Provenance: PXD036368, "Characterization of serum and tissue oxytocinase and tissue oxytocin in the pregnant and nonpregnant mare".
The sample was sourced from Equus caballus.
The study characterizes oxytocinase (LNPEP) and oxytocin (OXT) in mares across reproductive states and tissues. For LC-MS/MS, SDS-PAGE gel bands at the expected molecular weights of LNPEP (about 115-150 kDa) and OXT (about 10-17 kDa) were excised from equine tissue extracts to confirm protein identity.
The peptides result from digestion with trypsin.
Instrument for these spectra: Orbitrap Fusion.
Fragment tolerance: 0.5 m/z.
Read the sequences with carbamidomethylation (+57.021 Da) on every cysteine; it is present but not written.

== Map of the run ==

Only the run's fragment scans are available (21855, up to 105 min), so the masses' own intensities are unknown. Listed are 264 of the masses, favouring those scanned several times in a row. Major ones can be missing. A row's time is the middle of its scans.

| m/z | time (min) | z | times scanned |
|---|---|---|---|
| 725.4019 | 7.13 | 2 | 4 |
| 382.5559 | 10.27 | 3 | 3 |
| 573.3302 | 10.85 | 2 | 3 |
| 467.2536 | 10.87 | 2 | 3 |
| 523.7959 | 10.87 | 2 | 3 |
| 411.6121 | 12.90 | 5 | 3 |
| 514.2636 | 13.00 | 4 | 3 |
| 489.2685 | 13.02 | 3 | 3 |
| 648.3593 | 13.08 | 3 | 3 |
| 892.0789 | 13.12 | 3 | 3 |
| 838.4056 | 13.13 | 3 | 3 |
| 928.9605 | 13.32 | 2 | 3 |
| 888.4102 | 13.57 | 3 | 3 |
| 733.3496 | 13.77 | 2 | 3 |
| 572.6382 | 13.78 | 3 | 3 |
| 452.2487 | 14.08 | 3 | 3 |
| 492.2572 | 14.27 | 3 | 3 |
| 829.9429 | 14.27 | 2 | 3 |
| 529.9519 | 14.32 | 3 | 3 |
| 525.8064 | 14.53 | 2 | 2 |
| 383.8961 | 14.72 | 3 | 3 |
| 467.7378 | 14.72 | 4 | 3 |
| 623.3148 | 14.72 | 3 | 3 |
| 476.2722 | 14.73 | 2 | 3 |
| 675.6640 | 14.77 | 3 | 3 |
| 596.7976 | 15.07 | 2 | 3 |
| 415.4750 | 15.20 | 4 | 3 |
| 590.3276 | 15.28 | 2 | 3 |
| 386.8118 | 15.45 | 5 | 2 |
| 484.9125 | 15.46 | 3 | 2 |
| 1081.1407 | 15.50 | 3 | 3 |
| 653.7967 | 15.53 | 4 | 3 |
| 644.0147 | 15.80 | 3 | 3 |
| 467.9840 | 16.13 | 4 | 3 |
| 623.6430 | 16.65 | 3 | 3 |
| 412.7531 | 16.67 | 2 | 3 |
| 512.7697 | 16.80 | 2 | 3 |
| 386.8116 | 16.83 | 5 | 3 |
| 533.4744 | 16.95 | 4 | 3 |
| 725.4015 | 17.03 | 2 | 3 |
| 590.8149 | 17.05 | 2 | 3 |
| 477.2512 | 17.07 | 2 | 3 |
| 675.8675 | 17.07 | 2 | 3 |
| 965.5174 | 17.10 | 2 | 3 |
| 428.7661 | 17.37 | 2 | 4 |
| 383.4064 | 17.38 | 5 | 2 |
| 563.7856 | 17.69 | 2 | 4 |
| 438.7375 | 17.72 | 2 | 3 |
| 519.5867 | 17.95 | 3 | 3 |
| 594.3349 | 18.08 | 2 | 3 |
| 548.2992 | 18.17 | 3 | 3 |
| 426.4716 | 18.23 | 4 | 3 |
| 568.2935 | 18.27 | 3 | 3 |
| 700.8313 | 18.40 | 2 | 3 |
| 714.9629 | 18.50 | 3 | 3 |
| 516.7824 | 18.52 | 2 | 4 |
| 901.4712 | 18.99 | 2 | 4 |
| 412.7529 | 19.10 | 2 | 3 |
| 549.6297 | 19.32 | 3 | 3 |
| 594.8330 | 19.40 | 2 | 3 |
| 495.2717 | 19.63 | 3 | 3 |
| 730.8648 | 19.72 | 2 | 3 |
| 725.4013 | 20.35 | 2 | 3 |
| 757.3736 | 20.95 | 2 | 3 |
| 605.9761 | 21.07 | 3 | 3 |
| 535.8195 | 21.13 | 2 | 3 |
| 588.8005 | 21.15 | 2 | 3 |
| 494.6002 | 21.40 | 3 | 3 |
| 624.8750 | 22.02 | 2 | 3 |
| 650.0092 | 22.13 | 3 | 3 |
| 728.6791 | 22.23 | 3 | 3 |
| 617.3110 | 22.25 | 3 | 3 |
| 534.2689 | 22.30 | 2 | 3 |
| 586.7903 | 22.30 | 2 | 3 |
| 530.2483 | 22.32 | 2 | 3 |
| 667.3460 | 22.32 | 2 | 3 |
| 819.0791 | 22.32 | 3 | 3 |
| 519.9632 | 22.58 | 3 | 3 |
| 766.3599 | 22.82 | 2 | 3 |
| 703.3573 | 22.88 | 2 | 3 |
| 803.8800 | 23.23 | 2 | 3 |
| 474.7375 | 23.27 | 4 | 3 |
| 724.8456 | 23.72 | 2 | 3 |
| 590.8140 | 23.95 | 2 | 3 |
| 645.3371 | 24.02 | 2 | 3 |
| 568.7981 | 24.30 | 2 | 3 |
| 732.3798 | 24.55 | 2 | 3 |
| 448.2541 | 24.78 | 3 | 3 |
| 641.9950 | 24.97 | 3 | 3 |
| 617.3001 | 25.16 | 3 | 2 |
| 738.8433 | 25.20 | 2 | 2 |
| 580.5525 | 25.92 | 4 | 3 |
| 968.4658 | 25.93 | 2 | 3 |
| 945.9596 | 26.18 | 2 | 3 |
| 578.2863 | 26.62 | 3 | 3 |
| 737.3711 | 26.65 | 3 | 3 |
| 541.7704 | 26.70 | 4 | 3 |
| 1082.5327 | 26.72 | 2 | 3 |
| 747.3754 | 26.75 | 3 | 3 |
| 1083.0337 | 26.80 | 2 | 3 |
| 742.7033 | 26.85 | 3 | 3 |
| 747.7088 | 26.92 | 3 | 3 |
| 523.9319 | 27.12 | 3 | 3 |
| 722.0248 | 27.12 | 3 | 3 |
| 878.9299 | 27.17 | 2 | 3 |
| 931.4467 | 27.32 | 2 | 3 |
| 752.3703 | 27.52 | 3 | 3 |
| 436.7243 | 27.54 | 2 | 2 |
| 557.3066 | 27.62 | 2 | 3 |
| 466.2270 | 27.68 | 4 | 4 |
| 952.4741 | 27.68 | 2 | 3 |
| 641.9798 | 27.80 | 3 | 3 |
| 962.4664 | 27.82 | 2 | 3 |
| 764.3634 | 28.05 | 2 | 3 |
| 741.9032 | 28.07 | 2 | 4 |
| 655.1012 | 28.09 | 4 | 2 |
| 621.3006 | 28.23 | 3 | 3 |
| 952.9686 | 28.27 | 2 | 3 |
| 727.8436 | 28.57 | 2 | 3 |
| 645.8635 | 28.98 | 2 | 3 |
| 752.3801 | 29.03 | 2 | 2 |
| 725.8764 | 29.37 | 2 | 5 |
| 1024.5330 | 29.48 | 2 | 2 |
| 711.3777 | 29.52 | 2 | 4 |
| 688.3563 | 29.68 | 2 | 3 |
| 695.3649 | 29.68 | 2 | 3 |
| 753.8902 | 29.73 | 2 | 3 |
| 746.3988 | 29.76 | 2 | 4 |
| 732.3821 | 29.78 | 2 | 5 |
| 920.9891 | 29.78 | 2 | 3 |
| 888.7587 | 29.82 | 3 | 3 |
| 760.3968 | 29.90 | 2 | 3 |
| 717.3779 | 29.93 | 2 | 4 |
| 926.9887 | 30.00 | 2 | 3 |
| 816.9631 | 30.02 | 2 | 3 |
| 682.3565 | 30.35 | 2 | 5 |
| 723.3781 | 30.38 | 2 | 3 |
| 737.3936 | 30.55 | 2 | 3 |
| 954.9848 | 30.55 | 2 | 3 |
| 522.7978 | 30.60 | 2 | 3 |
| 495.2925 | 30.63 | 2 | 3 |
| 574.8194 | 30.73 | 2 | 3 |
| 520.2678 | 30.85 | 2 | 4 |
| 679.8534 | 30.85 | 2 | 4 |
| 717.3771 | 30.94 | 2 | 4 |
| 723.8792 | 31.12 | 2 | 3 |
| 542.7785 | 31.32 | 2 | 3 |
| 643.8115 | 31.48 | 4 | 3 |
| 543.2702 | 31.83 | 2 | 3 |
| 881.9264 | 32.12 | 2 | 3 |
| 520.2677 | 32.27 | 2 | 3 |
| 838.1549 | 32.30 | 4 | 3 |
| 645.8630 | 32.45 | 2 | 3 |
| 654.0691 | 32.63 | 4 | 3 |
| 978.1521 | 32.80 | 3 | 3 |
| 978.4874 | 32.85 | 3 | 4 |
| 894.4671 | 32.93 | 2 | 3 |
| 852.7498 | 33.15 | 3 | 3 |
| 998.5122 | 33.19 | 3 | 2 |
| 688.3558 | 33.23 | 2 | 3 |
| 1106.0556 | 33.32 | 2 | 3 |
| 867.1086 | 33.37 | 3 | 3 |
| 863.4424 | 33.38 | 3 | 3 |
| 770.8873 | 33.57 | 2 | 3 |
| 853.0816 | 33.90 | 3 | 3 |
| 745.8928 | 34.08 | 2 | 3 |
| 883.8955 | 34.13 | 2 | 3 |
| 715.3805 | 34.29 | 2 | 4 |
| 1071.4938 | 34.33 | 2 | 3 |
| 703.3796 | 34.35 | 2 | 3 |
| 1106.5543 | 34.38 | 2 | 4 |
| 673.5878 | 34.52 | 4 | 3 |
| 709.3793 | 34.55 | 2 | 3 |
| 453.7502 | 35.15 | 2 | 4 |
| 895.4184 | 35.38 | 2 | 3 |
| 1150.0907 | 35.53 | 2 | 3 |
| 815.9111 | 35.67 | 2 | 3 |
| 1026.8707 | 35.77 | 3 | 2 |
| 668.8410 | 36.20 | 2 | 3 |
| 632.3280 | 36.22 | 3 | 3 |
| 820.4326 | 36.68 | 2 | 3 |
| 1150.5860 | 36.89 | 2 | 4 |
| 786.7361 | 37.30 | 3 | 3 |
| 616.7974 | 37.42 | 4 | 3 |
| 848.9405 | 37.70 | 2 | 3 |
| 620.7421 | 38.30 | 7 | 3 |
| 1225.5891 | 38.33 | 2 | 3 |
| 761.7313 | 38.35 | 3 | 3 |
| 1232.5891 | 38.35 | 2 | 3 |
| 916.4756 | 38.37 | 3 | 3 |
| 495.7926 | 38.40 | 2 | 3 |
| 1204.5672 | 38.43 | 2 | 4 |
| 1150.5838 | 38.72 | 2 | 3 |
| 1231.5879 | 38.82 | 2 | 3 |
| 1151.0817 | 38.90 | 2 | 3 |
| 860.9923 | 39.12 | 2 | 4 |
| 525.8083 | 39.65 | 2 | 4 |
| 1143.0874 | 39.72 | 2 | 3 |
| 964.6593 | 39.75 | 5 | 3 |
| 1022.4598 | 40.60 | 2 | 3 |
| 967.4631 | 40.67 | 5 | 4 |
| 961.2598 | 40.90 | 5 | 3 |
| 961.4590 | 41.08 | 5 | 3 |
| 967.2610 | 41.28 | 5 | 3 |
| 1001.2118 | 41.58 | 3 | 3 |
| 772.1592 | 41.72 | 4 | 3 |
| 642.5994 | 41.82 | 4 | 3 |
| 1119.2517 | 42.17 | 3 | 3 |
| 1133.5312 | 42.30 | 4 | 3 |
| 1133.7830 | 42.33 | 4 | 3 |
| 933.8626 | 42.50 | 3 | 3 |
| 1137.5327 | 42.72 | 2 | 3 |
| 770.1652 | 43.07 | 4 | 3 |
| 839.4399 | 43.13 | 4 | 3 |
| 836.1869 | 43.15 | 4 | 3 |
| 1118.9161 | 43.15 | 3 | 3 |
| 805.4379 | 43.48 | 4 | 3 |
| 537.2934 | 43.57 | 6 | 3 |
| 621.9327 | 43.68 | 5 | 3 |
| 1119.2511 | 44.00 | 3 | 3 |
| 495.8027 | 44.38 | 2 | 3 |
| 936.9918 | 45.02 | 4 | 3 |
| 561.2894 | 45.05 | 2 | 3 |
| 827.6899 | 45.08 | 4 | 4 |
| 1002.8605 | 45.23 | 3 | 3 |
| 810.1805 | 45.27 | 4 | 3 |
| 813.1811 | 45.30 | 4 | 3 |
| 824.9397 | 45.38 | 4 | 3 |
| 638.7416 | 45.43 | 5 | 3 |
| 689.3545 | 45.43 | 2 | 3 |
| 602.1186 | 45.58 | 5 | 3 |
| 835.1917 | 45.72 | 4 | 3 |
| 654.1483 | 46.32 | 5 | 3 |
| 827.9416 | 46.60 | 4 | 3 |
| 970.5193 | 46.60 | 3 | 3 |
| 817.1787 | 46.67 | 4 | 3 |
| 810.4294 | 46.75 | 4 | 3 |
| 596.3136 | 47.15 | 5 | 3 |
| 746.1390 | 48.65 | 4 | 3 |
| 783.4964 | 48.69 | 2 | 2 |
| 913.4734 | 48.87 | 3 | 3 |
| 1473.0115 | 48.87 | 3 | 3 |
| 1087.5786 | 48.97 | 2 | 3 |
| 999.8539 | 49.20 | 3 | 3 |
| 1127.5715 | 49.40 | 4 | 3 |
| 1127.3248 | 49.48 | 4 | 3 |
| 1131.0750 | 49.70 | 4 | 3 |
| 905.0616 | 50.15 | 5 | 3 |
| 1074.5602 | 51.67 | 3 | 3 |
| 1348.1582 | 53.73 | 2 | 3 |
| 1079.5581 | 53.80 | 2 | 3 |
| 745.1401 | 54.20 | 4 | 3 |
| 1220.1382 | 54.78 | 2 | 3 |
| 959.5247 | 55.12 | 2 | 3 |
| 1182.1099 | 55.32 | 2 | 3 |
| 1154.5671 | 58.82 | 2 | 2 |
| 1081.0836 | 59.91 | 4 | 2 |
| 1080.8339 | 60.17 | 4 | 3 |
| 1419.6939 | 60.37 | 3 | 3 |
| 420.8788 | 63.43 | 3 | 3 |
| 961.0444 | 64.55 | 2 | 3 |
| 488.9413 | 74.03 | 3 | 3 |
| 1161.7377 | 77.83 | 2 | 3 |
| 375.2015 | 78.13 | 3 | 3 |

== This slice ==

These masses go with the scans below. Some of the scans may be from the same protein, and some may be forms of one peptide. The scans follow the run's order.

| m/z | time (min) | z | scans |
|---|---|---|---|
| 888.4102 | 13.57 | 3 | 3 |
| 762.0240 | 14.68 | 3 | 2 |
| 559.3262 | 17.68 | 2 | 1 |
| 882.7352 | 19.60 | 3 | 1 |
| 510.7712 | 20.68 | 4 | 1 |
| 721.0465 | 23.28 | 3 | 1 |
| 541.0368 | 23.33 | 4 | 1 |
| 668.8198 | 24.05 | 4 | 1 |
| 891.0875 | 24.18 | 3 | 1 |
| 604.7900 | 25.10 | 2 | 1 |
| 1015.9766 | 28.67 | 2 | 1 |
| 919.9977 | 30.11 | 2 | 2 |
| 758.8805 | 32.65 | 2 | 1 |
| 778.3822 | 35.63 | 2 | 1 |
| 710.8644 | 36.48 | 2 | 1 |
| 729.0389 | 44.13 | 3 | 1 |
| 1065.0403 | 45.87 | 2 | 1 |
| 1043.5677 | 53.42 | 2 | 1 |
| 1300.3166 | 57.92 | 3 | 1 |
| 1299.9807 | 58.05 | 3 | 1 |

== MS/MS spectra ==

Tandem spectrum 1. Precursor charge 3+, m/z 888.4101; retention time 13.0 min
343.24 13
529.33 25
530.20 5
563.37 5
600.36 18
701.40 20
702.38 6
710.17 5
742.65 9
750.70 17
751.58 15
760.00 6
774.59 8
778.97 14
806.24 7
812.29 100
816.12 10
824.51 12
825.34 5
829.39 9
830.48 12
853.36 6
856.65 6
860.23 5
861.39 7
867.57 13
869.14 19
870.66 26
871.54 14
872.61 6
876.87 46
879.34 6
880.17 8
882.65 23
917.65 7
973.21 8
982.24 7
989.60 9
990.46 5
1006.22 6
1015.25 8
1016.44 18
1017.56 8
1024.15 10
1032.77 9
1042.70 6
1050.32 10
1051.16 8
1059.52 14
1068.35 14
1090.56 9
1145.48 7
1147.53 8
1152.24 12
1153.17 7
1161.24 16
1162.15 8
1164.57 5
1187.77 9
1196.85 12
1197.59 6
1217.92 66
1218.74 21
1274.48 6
Best hit: QTPPRPAEETGPQEEEGETAGEAPR, 99%
Marked peaks:
- y3, 343.24
- y5, 529.33
- y5 isotope, 530.20
- b5-NH3, 563.37
- y6, 600.36
- y7, 701.40
- y7 isotope, 702.38
- b14^2+, 760.00
- y15^2+, 778.97
- y23^3+, 812.29
- b15^2+, 824.51
- y16^2+, 829.39
- y8, 830.48
- precursor-H2O^3+, 882.65
- b17^2+, 917.65
- b18-H2O^2+, 973.21
- b18^2+, 982.24
- b9-NH3, 989.60
- b9-NH3 isotope, 990.46
- y10, 1016.44
- y10 isotope, 1017.56
- b19^2+, 1032.77
- y20^2+, 1042.70
- b20^2+, 1068.35
- b10-NH3, 1090.56
- y11, 1145.48
- b11-NH3, 1147.53
- b22-H2O^2+, 1152.24
- b22^2+, 1161.24
- b11, 1164.57
- b23-H2O^2+, 1187.77
- b23^2+, 1196.85
- y23^2+, 1217.92
- y12, 1274.48

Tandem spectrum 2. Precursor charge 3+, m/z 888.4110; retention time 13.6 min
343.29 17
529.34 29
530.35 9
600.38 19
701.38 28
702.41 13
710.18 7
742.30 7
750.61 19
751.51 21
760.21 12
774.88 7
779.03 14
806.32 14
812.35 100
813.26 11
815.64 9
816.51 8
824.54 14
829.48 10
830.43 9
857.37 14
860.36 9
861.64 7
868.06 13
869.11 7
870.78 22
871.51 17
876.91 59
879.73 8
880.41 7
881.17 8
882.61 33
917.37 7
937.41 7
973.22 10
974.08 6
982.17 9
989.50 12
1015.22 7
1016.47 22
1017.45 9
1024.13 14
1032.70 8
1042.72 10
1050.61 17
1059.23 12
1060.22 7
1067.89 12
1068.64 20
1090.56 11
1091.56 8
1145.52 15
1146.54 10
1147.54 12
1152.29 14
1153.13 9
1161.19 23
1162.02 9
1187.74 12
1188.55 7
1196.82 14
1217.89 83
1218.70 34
Same precursor as scan 1. Recurring here: that scan's y8, y10, y11, y15^2+, y16^2+, y20^2+, y23^2+ and y23^3+.
Best hit: QTPPRPAEETGPQEEEGETAGEAPR, 99%
Marked peaks:
- y3, 343.29
- y5, 529.34
- y5 isotope, 530.35
- y6, 600.38
- y7, 701.38
- y7 isotope, 702.41
- y14^2+, 750.61
- b14^2+, 760.21
- y15^2+, 779.03
- y23^3+, 812.35
- b15-H2O^2+, 815.64
- b15^2+, 824.54
- y16^2+, 829.48
- y8, 830.43
- precursor-H2O^3+, 882.61
- b17^2+, 917.37
- b18^2+, 982.17
- b9-NH3, 989.50
- y10, 1016.47
- y10 isotope, 1017.45
- b19^2+, 1032.70
- y20^2+, 1042.72
- b20-H2O^2+, 1059.23
- b20^2+, 1067.89
- b10-NH3, 1090.56
- b10-NH3 isotope, 1091.56
- y11, 1145.52
- y11 isotope, 1146.54
- b11-NH3, 1147.54
- b22^2+, 1161.19
- b23-H2O^2+, 1187.74
- b23^2+, 1196.82
- y23^2+, 1217.89

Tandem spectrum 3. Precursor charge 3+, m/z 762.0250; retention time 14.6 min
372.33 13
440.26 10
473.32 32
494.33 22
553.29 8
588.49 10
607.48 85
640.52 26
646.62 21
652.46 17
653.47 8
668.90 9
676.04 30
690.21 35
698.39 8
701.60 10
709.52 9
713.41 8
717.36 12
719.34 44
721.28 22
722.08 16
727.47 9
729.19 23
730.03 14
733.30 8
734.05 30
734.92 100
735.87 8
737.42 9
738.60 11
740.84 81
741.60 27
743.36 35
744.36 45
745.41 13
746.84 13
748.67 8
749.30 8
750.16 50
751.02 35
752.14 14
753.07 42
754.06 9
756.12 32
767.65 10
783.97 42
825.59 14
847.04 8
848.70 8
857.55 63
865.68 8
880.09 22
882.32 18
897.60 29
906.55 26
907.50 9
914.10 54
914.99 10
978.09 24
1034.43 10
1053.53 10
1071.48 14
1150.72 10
Best hit: ESLQLM(ox)ESHPEQRDDIGQR, 99%
Marked peaks:
- b4-H2O, 440.26
- y4, 473.32
- y8^2+, 494.33
- b5-H2O, 553.29
- y5, 588.49
- y10^2+, 607.48
- b11-H2O^2+, 640.52
- y16^3+, 652.46
- y11^2+, 676.04
- y17^3+, 690.21
- b12^2+, 713.41
- y12^2+ or y18^3+, 719.34
- precursor-H2O^3+, 756.12
- y13^2+, 783.97
- y14^2+, 857.55
- b15-H2O^2+, 897.60
- b15^2+, 906.55
- y15^2+, 914.10
- y16^2+, 978.09
- y17^2+, 1034.43
- b9, 1071.48

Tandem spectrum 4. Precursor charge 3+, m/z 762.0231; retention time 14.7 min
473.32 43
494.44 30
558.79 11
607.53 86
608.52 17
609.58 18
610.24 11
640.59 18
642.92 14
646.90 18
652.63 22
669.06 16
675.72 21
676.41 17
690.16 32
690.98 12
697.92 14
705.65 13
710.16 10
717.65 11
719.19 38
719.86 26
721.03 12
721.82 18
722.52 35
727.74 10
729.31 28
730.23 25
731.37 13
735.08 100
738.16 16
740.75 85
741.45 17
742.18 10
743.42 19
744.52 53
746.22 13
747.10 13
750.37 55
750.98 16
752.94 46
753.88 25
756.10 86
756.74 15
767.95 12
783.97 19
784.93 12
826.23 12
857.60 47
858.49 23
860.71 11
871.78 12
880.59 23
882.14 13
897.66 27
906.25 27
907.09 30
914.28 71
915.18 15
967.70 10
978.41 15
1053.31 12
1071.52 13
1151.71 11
Same precursor as scan 3 and at about the same time. Shared peaks include that scan's b9, y4, y8^2+, y10^2+, y13^2+, y14^2+, y15^2+ and y17^3+.
Best hit: ESLQLM(ox)ESHPEQRDDIGQR, 99%
Marked peaks:
- y4, 473.32
- y8^2+, 494.44
- y9^2+, 558.79
- y10^2+, 607.53
- y17^3+, 690.16
- y18^3+ or y12^2+, 719.19
- precursor-H2O^3+, 756.10
- y13^2+, 783.97
- y14^2+, 857.60
- y15^2+, 914.28
- b9, 1071.52

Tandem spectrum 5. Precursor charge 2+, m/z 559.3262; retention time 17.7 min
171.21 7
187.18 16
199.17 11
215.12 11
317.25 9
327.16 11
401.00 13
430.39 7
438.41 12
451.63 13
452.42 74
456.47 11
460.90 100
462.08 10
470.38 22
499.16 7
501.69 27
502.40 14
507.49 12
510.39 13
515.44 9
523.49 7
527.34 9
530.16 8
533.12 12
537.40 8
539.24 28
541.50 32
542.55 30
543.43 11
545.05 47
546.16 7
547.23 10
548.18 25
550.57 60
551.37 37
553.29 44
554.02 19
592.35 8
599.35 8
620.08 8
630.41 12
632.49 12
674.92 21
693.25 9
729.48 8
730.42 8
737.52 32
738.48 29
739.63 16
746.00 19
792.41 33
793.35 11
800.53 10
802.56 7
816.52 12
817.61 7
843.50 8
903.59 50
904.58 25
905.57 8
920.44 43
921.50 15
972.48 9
Best hit: DVSSVELLKK, 99%
Marked peaks:
- a2, 187.18
- b2, 215.12
- y8^2+, 452.42
- precursor-H2O^2+, 550.57
- b6-H2O, 599.35
- y5, 630.41
- y6, 729.48
- b7, 730.42
- y7, 816.52
- y7 isotope, 817.61
- b8, 843.50
- y8, 903.59
- y8 isotope, 904.58

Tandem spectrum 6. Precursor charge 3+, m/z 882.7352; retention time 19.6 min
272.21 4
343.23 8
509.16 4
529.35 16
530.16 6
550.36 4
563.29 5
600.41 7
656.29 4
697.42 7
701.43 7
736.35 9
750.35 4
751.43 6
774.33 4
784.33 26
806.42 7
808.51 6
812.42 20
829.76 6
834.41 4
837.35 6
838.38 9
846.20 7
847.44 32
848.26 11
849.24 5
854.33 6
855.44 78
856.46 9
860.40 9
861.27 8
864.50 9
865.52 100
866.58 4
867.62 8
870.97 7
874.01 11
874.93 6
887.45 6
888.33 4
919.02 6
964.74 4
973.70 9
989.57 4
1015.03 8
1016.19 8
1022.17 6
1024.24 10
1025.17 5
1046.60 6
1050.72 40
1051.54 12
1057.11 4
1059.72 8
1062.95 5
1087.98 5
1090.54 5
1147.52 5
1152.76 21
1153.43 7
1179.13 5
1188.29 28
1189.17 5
Against scan 1, the neutral mass is about 17.02 Da lighter. Recurring here: scan 1's y3, y5, y6 and y7. Shifted by that mass, divided by the ion's charge: scan 1's b11 to 1147.52, b14^2+ to 751.43, b18^2+ to 973.70, b19^2+ to 1024.24, b20^2+ to 1059.72.
Best hit: (pyro)-QTPPRPAEETGPQEEEGETAGEAPR, 99%
Marked peaks:
- y2, 272.21
- y3, 343.23
- y5, 529.35
- y5 isotope, 530.16
- b5, 563.29
- y6, 600.41
- y7, 701.43
- y14^2+, 750.35
- b14^2+, 751.43
- y8-H2O or y23^3+, 812.42
- b8, 860.40
- y9, 887.45
- y9 isotope, 888.33
- b18^2+, 973.70
- b9, 989.57
- b19-H2O^2+, 1015.03
- b19^2+, 1024.24
- b20-H2O^2+, 1050.72
- b20^2+, 1059.72
- b21^2+, 1087.98
- b10, 1090.54
- b11, 1147.52
- b22^2+, 1152.76
- b23^2+, 1188.29

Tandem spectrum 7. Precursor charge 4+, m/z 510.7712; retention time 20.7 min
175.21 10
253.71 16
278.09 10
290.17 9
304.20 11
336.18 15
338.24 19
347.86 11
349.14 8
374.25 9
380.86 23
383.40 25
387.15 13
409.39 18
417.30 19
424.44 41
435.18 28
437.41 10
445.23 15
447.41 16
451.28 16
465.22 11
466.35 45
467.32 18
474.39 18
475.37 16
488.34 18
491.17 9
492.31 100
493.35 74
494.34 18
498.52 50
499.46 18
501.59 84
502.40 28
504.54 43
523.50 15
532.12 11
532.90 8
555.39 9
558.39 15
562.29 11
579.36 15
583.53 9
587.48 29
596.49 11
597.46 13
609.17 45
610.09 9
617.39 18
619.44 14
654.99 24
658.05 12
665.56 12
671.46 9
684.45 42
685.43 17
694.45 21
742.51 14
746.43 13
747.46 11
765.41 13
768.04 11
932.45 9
Best hit: HRPDLIDFDKLKDSNAR, 99%
Marked peaks:
- y1, 175.21
- b4^2+, 253.71
- b7^2+, 424.44
- y4, 447.41
- y8^2+, 466.35
- b9^2+, 555.39
- y5, 562.29
- y10^2+, 597.46
- b10^2+ or b5, 619.44
- y11^2+, 654.99
- y13^2+, 768.04

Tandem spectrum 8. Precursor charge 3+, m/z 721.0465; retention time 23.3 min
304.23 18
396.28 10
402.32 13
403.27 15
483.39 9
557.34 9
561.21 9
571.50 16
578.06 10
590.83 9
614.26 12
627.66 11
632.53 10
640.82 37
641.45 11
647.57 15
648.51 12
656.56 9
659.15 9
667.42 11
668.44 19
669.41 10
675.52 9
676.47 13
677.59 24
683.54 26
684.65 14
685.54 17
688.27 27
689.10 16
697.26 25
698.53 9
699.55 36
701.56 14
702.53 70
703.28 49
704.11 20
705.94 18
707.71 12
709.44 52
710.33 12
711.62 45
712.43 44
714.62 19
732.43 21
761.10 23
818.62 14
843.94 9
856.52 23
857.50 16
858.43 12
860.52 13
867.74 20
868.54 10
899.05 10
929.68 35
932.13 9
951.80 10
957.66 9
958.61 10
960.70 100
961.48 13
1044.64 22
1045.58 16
Best hit: LQGQVDKQYAGLKDLAEER, 99%
Marked peaks:
- y2, 304.23
- y17^3+, 640.82
- b6, 641.45
- y6, 732.43
- y13^2+, 761.10
- y14^2+, 818.62
- y7, 860.52
- b17^2+, 929.68
- y16^2+, 932.13
- y17^2+, 960.70

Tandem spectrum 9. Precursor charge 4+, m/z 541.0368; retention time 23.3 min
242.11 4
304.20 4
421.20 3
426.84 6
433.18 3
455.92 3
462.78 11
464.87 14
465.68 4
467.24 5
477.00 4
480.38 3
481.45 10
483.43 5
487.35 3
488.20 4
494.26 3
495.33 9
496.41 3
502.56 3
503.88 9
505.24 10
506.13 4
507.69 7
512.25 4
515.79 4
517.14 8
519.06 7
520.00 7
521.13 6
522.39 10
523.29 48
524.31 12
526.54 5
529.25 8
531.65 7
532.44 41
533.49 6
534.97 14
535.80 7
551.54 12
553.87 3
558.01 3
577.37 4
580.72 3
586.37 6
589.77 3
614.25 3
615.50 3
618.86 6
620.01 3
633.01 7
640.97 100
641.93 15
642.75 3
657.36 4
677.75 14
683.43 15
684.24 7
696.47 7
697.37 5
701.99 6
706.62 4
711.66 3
Best hit: LQGQVDKQYAGLKDLAEER, 99%
Marked peaks:
- b2, 242.11
- y2, 304.20
- y3, 433.18
- y10^2+, 551.54
- y17^3+, 640.97
- y18^3+, 683.43

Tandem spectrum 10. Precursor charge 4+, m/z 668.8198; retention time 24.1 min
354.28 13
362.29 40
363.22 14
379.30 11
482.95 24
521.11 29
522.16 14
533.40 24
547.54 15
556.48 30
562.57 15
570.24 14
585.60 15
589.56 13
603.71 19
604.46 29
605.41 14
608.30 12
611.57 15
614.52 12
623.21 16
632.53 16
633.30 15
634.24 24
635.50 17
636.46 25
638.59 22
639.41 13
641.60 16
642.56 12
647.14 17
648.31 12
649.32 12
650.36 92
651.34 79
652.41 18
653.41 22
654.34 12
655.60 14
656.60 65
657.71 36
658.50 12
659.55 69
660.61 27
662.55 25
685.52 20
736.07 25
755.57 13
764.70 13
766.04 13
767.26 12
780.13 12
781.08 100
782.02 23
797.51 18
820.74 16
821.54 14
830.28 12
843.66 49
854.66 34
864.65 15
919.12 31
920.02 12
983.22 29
Best hit: no confident match

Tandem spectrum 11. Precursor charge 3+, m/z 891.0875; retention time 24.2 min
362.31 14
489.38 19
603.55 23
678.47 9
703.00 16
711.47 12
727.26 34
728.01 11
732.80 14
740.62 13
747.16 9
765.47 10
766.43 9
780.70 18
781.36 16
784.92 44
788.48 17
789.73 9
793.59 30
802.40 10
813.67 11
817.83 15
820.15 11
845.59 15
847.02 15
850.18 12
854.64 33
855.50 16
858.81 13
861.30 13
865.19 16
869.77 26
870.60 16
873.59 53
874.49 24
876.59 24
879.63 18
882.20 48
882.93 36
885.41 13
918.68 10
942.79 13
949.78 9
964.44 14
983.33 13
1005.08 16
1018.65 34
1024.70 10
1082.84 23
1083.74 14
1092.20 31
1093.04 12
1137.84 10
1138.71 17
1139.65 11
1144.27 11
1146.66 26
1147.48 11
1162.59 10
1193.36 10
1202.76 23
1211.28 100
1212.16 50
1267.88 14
Best hit: HLEQQAQEFPQEFRDSPDVTNR, 99%
Marked peaks:
- y4, 489.38
- y13^2+, 781.36
- y7, 788.48
- y21^3+ or y14-H2O^2+, 845.59
- y14^2+, 854.64
- b15^2+, 942.79
- b8, 964.44
- y16^2+, 983.33
- y17^2+, 1018.65
- y18^2+ or b18-H2O^2+, 1082.84
- b18^2+, 1092.20
- y19^2+, 1146.66
- y20^2+, 1211.28
- y21^2+, 1267.88

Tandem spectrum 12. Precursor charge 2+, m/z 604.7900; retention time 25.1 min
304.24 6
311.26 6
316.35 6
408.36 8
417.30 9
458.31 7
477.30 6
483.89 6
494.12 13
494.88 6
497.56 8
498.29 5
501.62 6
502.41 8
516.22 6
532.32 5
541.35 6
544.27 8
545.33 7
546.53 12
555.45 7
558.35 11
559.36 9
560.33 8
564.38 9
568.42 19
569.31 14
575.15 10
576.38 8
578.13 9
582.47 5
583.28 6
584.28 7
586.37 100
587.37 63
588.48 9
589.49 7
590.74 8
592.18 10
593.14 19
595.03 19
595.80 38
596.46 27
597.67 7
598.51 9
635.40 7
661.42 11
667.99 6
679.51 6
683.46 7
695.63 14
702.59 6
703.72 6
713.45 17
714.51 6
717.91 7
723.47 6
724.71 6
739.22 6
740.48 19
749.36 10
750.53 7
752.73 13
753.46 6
Best hit: VDNMNAFIER, 90%
Marked peaks:
- y2, 304.24
- b3-H2O, 311.26
- y3, 417.30
- y4, 564.38
- precursor-H2O^2+, 595.80
- y5, 635.40
- y6, 749.36

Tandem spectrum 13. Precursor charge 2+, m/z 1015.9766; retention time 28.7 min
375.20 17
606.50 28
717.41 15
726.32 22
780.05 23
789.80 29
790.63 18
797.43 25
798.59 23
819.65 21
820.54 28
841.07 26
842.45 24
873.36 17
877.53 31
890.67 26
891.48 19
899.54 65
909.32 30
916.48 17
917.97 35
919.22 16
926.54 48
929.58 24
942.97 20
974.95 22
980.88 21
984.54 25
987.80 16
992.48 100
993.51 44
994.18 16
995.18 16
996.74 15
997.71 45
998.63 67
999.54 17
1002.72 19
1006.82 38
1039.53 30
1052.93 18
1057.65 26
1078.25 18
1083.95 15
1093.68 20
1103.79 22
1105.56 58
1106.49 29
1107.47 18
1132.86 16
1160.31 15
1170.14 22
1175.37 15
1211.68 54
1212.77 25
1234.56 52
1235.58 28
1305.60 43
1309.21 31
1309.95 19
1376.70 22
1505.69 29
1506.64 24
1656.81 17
Best hit: GQQLVEAAEIDCQDVAER, 99%
Marked peaks:
- y3, 375.20
- y6, 717.41
- b7, 726.32
- b8, 797.43
- y7, 877.53
- b9, 926.54
- y17^2+, 987.80
- y8, 992.48
- y8 isotope, 993.51
- precursor-H2O^2+, 1006.82
- b10, 1039.53
- y9, 1105.56
- y9 isotope, 1106.49
- y10, 1234.56
- y10 isotope, 1235.58
- y11, 1305.60
- y12, 1376.70
- y13, 1505.69
- y13 isotope, 1506.64
- b15, 1656.81

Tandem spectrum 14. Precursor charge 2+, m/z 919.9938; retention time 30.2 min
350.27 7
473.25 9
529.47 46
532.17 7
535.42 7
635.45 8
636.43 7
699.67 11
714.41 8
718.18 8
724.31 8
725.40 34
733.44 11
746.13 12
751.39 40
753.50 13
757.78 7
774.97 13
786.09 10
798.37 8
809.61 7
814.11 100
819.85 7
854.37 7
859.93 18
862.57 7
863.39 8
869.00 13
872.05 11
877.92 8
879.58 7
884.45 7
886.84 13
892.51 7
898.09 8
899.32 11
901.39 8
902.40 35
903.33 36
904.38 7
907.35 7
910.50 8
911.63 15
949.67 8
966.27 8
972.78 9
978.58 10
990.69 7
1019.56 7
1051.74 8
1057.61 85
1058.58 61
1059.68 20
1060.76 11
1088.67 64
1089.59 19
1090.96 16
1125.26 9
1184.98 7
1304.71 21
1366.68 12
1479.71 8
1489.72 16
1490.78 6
Best hit: VIHGQTDPEYLLLGQR, 99%
Marked peaks:
- b3, 350.27
- y4, 473.25
- b5, 535.42
- b7-H2O, 733.44
- b7, 751.39
- y14^2+, 814.11
- y7, 862.57
- y9, 1088.67
- y9 isotope, 1089.59
- y11, 1304.71
- b12, 1366.68
- b13, 1479.71
- y13, 1489.72
- y13 isotope, 1490.78

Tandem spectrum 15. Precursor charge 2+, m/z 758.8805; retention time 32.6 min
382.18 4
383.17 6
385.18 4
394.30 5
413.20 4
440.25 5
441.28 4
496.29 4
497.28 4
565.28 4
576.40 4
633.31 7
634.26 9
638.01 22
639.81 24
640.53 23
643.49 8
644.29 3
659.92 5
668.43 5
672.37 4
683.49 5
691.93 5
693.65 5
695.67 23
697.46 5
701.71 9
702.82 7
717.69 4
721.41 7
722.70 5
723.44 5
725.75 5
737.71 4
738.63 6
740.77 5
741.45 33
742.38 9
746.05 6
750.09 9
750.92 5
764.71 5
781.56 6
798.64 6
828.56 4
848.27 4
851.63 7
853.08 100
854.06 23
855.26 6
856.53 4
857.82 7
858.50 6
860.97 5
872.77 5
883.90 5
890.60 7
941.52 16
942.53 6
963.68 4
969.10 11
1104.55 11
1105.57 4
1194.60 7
Best hit: LEGLYSGWDALHR, 90%
Marked peaks:
- a4, 385.18
- b4, 413.20
- y4, 496.29
- b5, 576.40
- y11^2+, 638.01
- precursor-H2O^2+, 750.09
- y8, 941.52
- y8 isotope, 942.53
- y9, 1104.55
- y9 isotope, 1105.57

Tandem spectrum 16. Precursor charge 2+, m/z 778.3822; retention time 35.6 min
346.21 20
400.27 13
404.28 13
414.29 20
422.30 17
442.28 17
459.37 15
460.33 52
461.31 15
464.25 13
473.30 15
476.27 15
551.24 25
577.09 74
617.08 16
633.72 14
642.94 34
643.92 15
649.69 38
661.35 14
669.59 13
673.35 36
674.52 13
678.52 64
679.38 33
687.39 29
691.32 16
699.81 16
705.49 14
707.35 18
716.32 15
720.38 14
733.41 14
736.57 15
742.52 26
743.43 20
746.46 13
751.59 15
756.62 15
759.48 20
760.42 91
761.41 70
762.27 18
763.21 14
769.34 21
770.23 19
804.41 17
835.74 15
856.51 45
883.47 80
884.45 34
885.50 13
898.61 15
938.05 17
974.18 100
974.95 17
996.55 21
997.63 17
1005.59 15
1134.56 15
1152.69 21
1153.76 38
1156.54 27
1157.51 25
Best hit: SLAQCLGFQEFQK, 99%
Marked peaks:
- b4, 400.27
- y3-H2O, 404.28
- y3, 422.30
- y7^2+, 442.28
- y4, 551.24
- y10^2+, 642.94
- y5-H2O, 661.35
- b6, 673.35
- b6 isotope, 674.52
- y11^2+, 678.52
- y5, 679.38
- precursor-H2O^2+, 769.34
- y7, 883.47
- y7 isotope, 884.45
- y8, 996.55
- b9, 1005.59
- b10, 1134.56
- y9, 1156.54

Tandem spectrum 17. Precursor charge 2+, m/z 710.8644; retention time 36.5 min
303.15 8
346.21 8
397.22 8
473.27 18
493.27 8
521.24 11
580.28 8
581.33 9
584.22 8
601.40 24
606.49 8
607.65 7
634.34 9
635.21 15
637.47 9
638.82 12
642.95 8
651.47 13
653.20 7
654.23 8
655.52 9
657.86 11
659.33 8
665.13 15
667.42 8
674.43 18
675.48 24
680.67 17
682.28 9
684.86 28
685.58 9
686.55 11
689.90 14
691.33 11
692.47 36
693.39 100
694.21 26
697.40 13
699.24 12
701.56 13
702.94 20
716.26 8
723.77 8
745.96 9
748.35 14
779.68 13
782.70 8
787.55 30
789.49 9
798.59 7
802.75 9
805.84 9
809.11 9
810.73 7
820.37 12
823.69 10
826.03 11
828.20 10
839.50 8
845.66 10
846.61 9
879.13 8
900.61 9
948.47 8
Best hit: YVEELWQGLQR, 90%
Marked peaks:
- y2, 303.15
- y4, 473.27
- a4, 493.27
- b4, 521.24
- y5, 601.40
- b5, 634.34
- y6, 787.55
- b6, 820.37
- y7, 900.61
- b7, 948.47

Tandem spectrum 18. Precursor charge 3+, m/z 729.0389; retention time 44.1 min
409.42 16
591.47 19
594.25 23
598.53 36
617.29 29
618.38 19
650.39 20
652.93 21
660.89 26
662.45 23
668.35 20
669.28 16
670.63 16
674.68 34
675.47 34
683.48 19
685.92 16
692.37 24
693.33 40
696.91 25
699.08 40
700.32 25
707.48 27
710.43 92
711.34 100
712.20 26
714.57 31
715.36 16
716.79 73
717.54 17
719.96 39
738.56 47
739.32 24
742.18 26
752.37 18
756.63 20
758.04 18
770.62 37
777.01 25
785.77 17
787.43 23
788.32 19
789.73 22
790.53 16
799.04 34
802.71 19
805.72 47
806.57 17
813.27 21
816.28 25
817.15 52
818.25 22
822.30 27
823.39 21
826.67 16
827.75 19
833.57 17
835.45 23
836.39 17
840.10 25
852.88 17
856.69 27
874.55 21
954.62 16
Best hit: LEALHQLWDELQTTTQEK picked at isotope +2, 55%; or another sequence or form, 45%
Marked peaks:
- b11^2+, 674.68
- b6, 692.37
- y6, 707.48
- b7-H2O, 787.43
- b13^2+, 789.73
- y7, 835.45
- b14^2+, 840.10
- b16^2+, 954.62

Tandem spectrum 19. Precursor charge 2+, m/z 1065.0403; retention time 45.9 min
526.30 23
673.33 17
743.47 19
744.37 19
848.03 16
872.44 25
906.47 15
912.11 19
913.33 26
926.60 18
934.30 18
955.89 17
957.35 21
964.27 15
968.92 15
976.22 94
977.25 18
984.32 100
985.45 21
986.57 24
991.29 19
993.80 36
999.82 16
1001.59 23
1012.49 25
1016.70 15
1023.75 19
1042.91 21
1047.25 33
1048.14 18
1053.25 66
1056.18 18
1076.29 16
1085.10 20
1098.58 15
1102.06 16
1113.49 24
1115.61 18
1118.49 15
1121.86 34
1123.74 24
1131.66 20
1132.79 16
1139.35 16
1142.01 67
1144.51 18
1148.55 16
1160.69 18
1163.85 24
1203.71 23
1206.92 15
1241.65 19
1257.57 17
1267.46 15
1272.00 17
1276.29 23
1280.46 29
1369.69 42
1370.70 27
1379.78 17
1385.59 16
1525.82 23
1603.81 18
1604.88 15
Best hit: FANSLAGVQQQLQAFSTYR, 99%
Marked peaks:
- y4, 526.30
- y5, 673.33
- b8-NH3, 743.47
- y6, 744.37
- y7, 872.44
- precursor-H2O^2+, 1056.18
- y9, 1113.49
- b11, 1144.51
- y10, 1241.65
- b12, 1257.57
- y11, 1369.69
- y11 isotope, 1370.70
- b13, 1385.59
- y13, 1525.82
- b15, 1603.81
- b15 isotope, 1604.88

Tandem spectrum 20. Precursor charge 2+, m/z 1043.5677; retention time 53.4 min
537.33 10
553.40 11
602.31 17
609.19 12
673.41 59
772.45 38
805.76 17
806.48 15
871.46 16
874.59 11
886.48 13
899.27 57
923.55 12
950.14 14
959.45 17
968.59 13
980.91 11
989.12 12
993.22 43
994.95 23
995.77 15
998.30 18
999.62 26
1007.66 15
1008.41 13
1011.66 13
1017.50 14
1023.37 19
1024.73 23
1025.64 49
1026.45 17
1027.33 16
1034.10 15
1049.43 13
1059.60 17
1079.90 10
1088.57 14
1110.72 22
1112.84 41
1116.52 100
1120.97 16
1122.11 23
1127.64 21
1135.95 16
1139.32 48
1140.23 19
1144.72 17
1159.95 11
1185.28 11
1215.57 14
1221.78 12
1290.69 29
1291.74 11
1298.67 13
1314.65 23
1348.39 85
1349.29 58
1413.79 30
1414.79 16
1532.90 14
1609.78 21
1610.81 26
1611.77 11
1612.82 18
Best hit: LQALQELYQQVVAQADLR, 99%
Marked peaks:
- b5-NH3, 537.33
- y5, 602.31
- y6, 673.41
- y7, 772.45
- y8, 871.46
- b8, 959.45
- y9, 999.62
- a9, 1059.60
- y10, 1127.64
- b10, 1215.57
- y11, 1290.69
- y11 isotope, 1291.74
- b11, 1314.65
- b12, 1413.79
- b12 isotope, 1414.79
- y13, 1532.90
- b14, 1612.82

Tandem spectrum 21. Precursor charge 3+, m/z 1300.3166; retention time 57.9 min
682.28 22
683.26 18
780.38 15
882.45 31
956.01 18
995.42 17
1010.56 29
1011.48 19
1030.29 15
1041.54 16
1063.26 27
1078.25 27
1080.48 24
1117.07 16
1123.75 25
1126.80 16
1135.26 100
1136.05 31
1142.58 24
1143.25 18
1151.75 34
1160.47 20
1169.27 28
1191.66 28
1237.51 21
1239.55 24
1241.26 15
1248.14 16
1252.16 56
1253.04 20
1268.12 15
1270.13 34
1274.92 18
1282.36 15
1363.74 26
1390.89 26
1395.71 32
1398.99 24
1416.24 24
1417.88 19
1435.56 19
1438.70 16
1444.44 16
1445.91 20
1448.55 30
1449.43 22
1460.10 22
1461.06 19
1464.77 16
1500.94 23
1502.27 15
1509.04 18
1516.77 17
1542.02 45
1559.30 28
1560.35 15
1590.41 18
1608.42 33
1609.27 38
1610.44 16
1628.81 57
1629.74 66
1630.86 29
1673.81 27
Best hit: DIEDETLWVEERLPLAQSVDYGTNLQTVQLFM(ox)K picked at isotope +2, 80%; or DIEDETLWVEERLPLAQ(deam)SVDYGTNLQTVQLFM(ox)K picked at isotope +1, 10%
Marked peaks for the leading candidate:
- y5, 682.28
- y7, 882.45
- y8, 1010.56
- y8 isotope, 1011.48
- y18^2+, 1030.29
- b18^2+, 1063.26
- y9, 1123.75
- y20^2+, 1135.26
- y29^3+, 1142.58
- y21^2+, 1191.66
- y22^2+, 1270.13
- y12, 1395.71
- y24^2+, 1398.99
- b25^2+, 1444.44
- y25^2+, 1448.55
- b28^2+, 1608.42
- b13, 1628.81
- b13 isotope, 1629.74
- y14, 1673.81

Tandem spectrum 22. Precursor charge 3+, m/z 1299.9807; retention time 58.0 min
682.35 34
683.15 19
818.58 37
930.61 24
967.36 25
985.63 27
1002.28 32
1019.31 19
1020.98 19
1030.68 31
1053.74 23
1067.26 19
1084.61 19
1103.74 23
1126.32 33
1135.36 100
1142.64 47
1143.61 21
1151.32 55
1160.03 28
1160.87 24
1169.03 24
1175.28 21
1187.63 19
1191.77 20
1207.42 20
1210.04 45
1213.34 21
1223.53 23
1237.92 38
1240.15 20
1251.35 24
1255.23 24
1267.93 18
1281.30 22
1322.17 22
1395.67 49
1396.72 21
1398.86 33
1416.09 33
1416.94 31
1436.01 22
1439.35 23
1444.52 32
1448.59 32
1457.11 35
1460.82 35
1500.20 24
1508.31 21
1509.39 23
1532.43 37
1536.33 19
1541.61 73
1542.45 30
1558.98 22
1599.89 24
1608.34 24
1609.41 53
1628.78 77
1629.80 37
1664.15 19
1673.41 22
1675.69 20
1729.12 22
Best hit: DIEDETLWVEERLPLAQSVDYGTNLQTVQLFM(ox)K picked at isotope +1, 90%
Marked peaks:
- y5, 682.35
- y16^2+, 930.61
- b8, 1002.28
- b17^2+, 1019.31
- b19-H2O^2+, 1103.74
- y20^2+, 1135.36
- y29^3+, 1142.64
- y21^2+, 1191.77
- y10, 1237.92
- y12, 1395.67
- y12 isotope, 1396.72
- y24^2+, 1398.86
- y25-H2O^2+, 1439.35
- b25^2+, 1444.52
- y25^2+, 1448.59
- b26^2+, 1508.31
- y26^2+, 1541.61
- b27^2+ or y13, 1558.98
- b28^2+, 1608.34
- b13, 1628.78
- b13 isotope, 1629.80
- b30^2+, 1729.12

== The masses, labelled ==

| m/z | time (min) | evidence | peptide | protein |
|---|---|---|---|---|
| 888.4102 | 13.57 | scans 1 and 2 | QTPPRPAEETGPQEEEGETAGEAPR | SPTB |
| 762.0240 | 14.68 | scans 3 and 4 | ESLQLM(ox)ESHPEQRDDIGQR | SPTB |
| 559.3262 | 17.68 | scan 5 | DVSSVELLKK | SPTB |
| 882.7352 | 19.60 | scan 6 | (pyro)-QTPPRPAEETGPQEEEGETAGEAPR | SPTB |
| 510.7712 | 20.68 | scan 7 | HRPDLIDFDKLKDSNAR | SPTB |
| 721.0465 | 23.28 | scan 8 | LQGQVDKQYAGLKDLAEER | SPTB |
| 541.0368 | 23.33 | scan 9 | LQGQVDKQYAGLKDLAEER | SPTB |
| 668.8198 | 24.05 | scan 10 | unlabelled | - |
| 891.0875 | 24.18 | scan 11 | HLEQQAQEFPQEFRDSPDVTNR | SPTB |
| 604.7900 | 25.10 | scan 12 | VDNMNAFIER | SPTB |
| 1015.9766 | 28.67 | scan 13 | GQQLVEAAEIDCQDVAER | SPTB |
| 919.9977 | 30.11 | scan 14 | VIHGQTDPEYLLLGQR | SPTB |
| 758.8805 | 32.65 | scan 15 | LEGLYSGWDALHR | SPTB |
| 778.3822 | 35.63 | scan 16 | SLAQCLGFQEFQK | SPTB |
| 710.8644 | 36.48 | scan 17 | YVEELWQGLQR | SPTB |
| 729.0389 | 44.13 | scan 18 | LEALHQLWDELQTTTQEK picked at isotope +2 (uncertain) | SPTB, if the peptide is right |
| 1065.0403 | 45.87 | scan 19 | FANSLAGVQQQLQAFSTYR | SPTB |
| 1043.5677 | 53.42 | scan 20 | LQALQELYQQVVAQADLR | SPTB |
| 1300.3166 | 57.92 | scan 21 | DIEDETLWVEERLPLAQSVDYGTNLQTVQLFM(ox)K picked at isotope +2 (uncertain) | SPTB |
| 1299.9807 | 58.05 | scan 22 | DIEDETLWVEERLPLAQSVDYGTNLQTVQLFM(ox)K picked at isotope +1 | SPTB |

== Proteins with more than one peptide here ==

- Scans 1, 2, 3, 4, 5, 6, 7, 8, 9, 11, 12, 13, 14, 15, 16, 17, 19, 20, 21 and 22: 15 peptides of Spectrin beta chain (SPTB, A0A3Q2HTV6). These scans cover residues 215-231, 330-348, 801-840, 1017-1035, 1038-1048, 1127-1155, 1163-1175, 1486-1518, 1541-1558, 1664-1682, 1747-1756, 1934-1943 and 2080-2104 of its 2342 residues. Scan 18 may belong here too.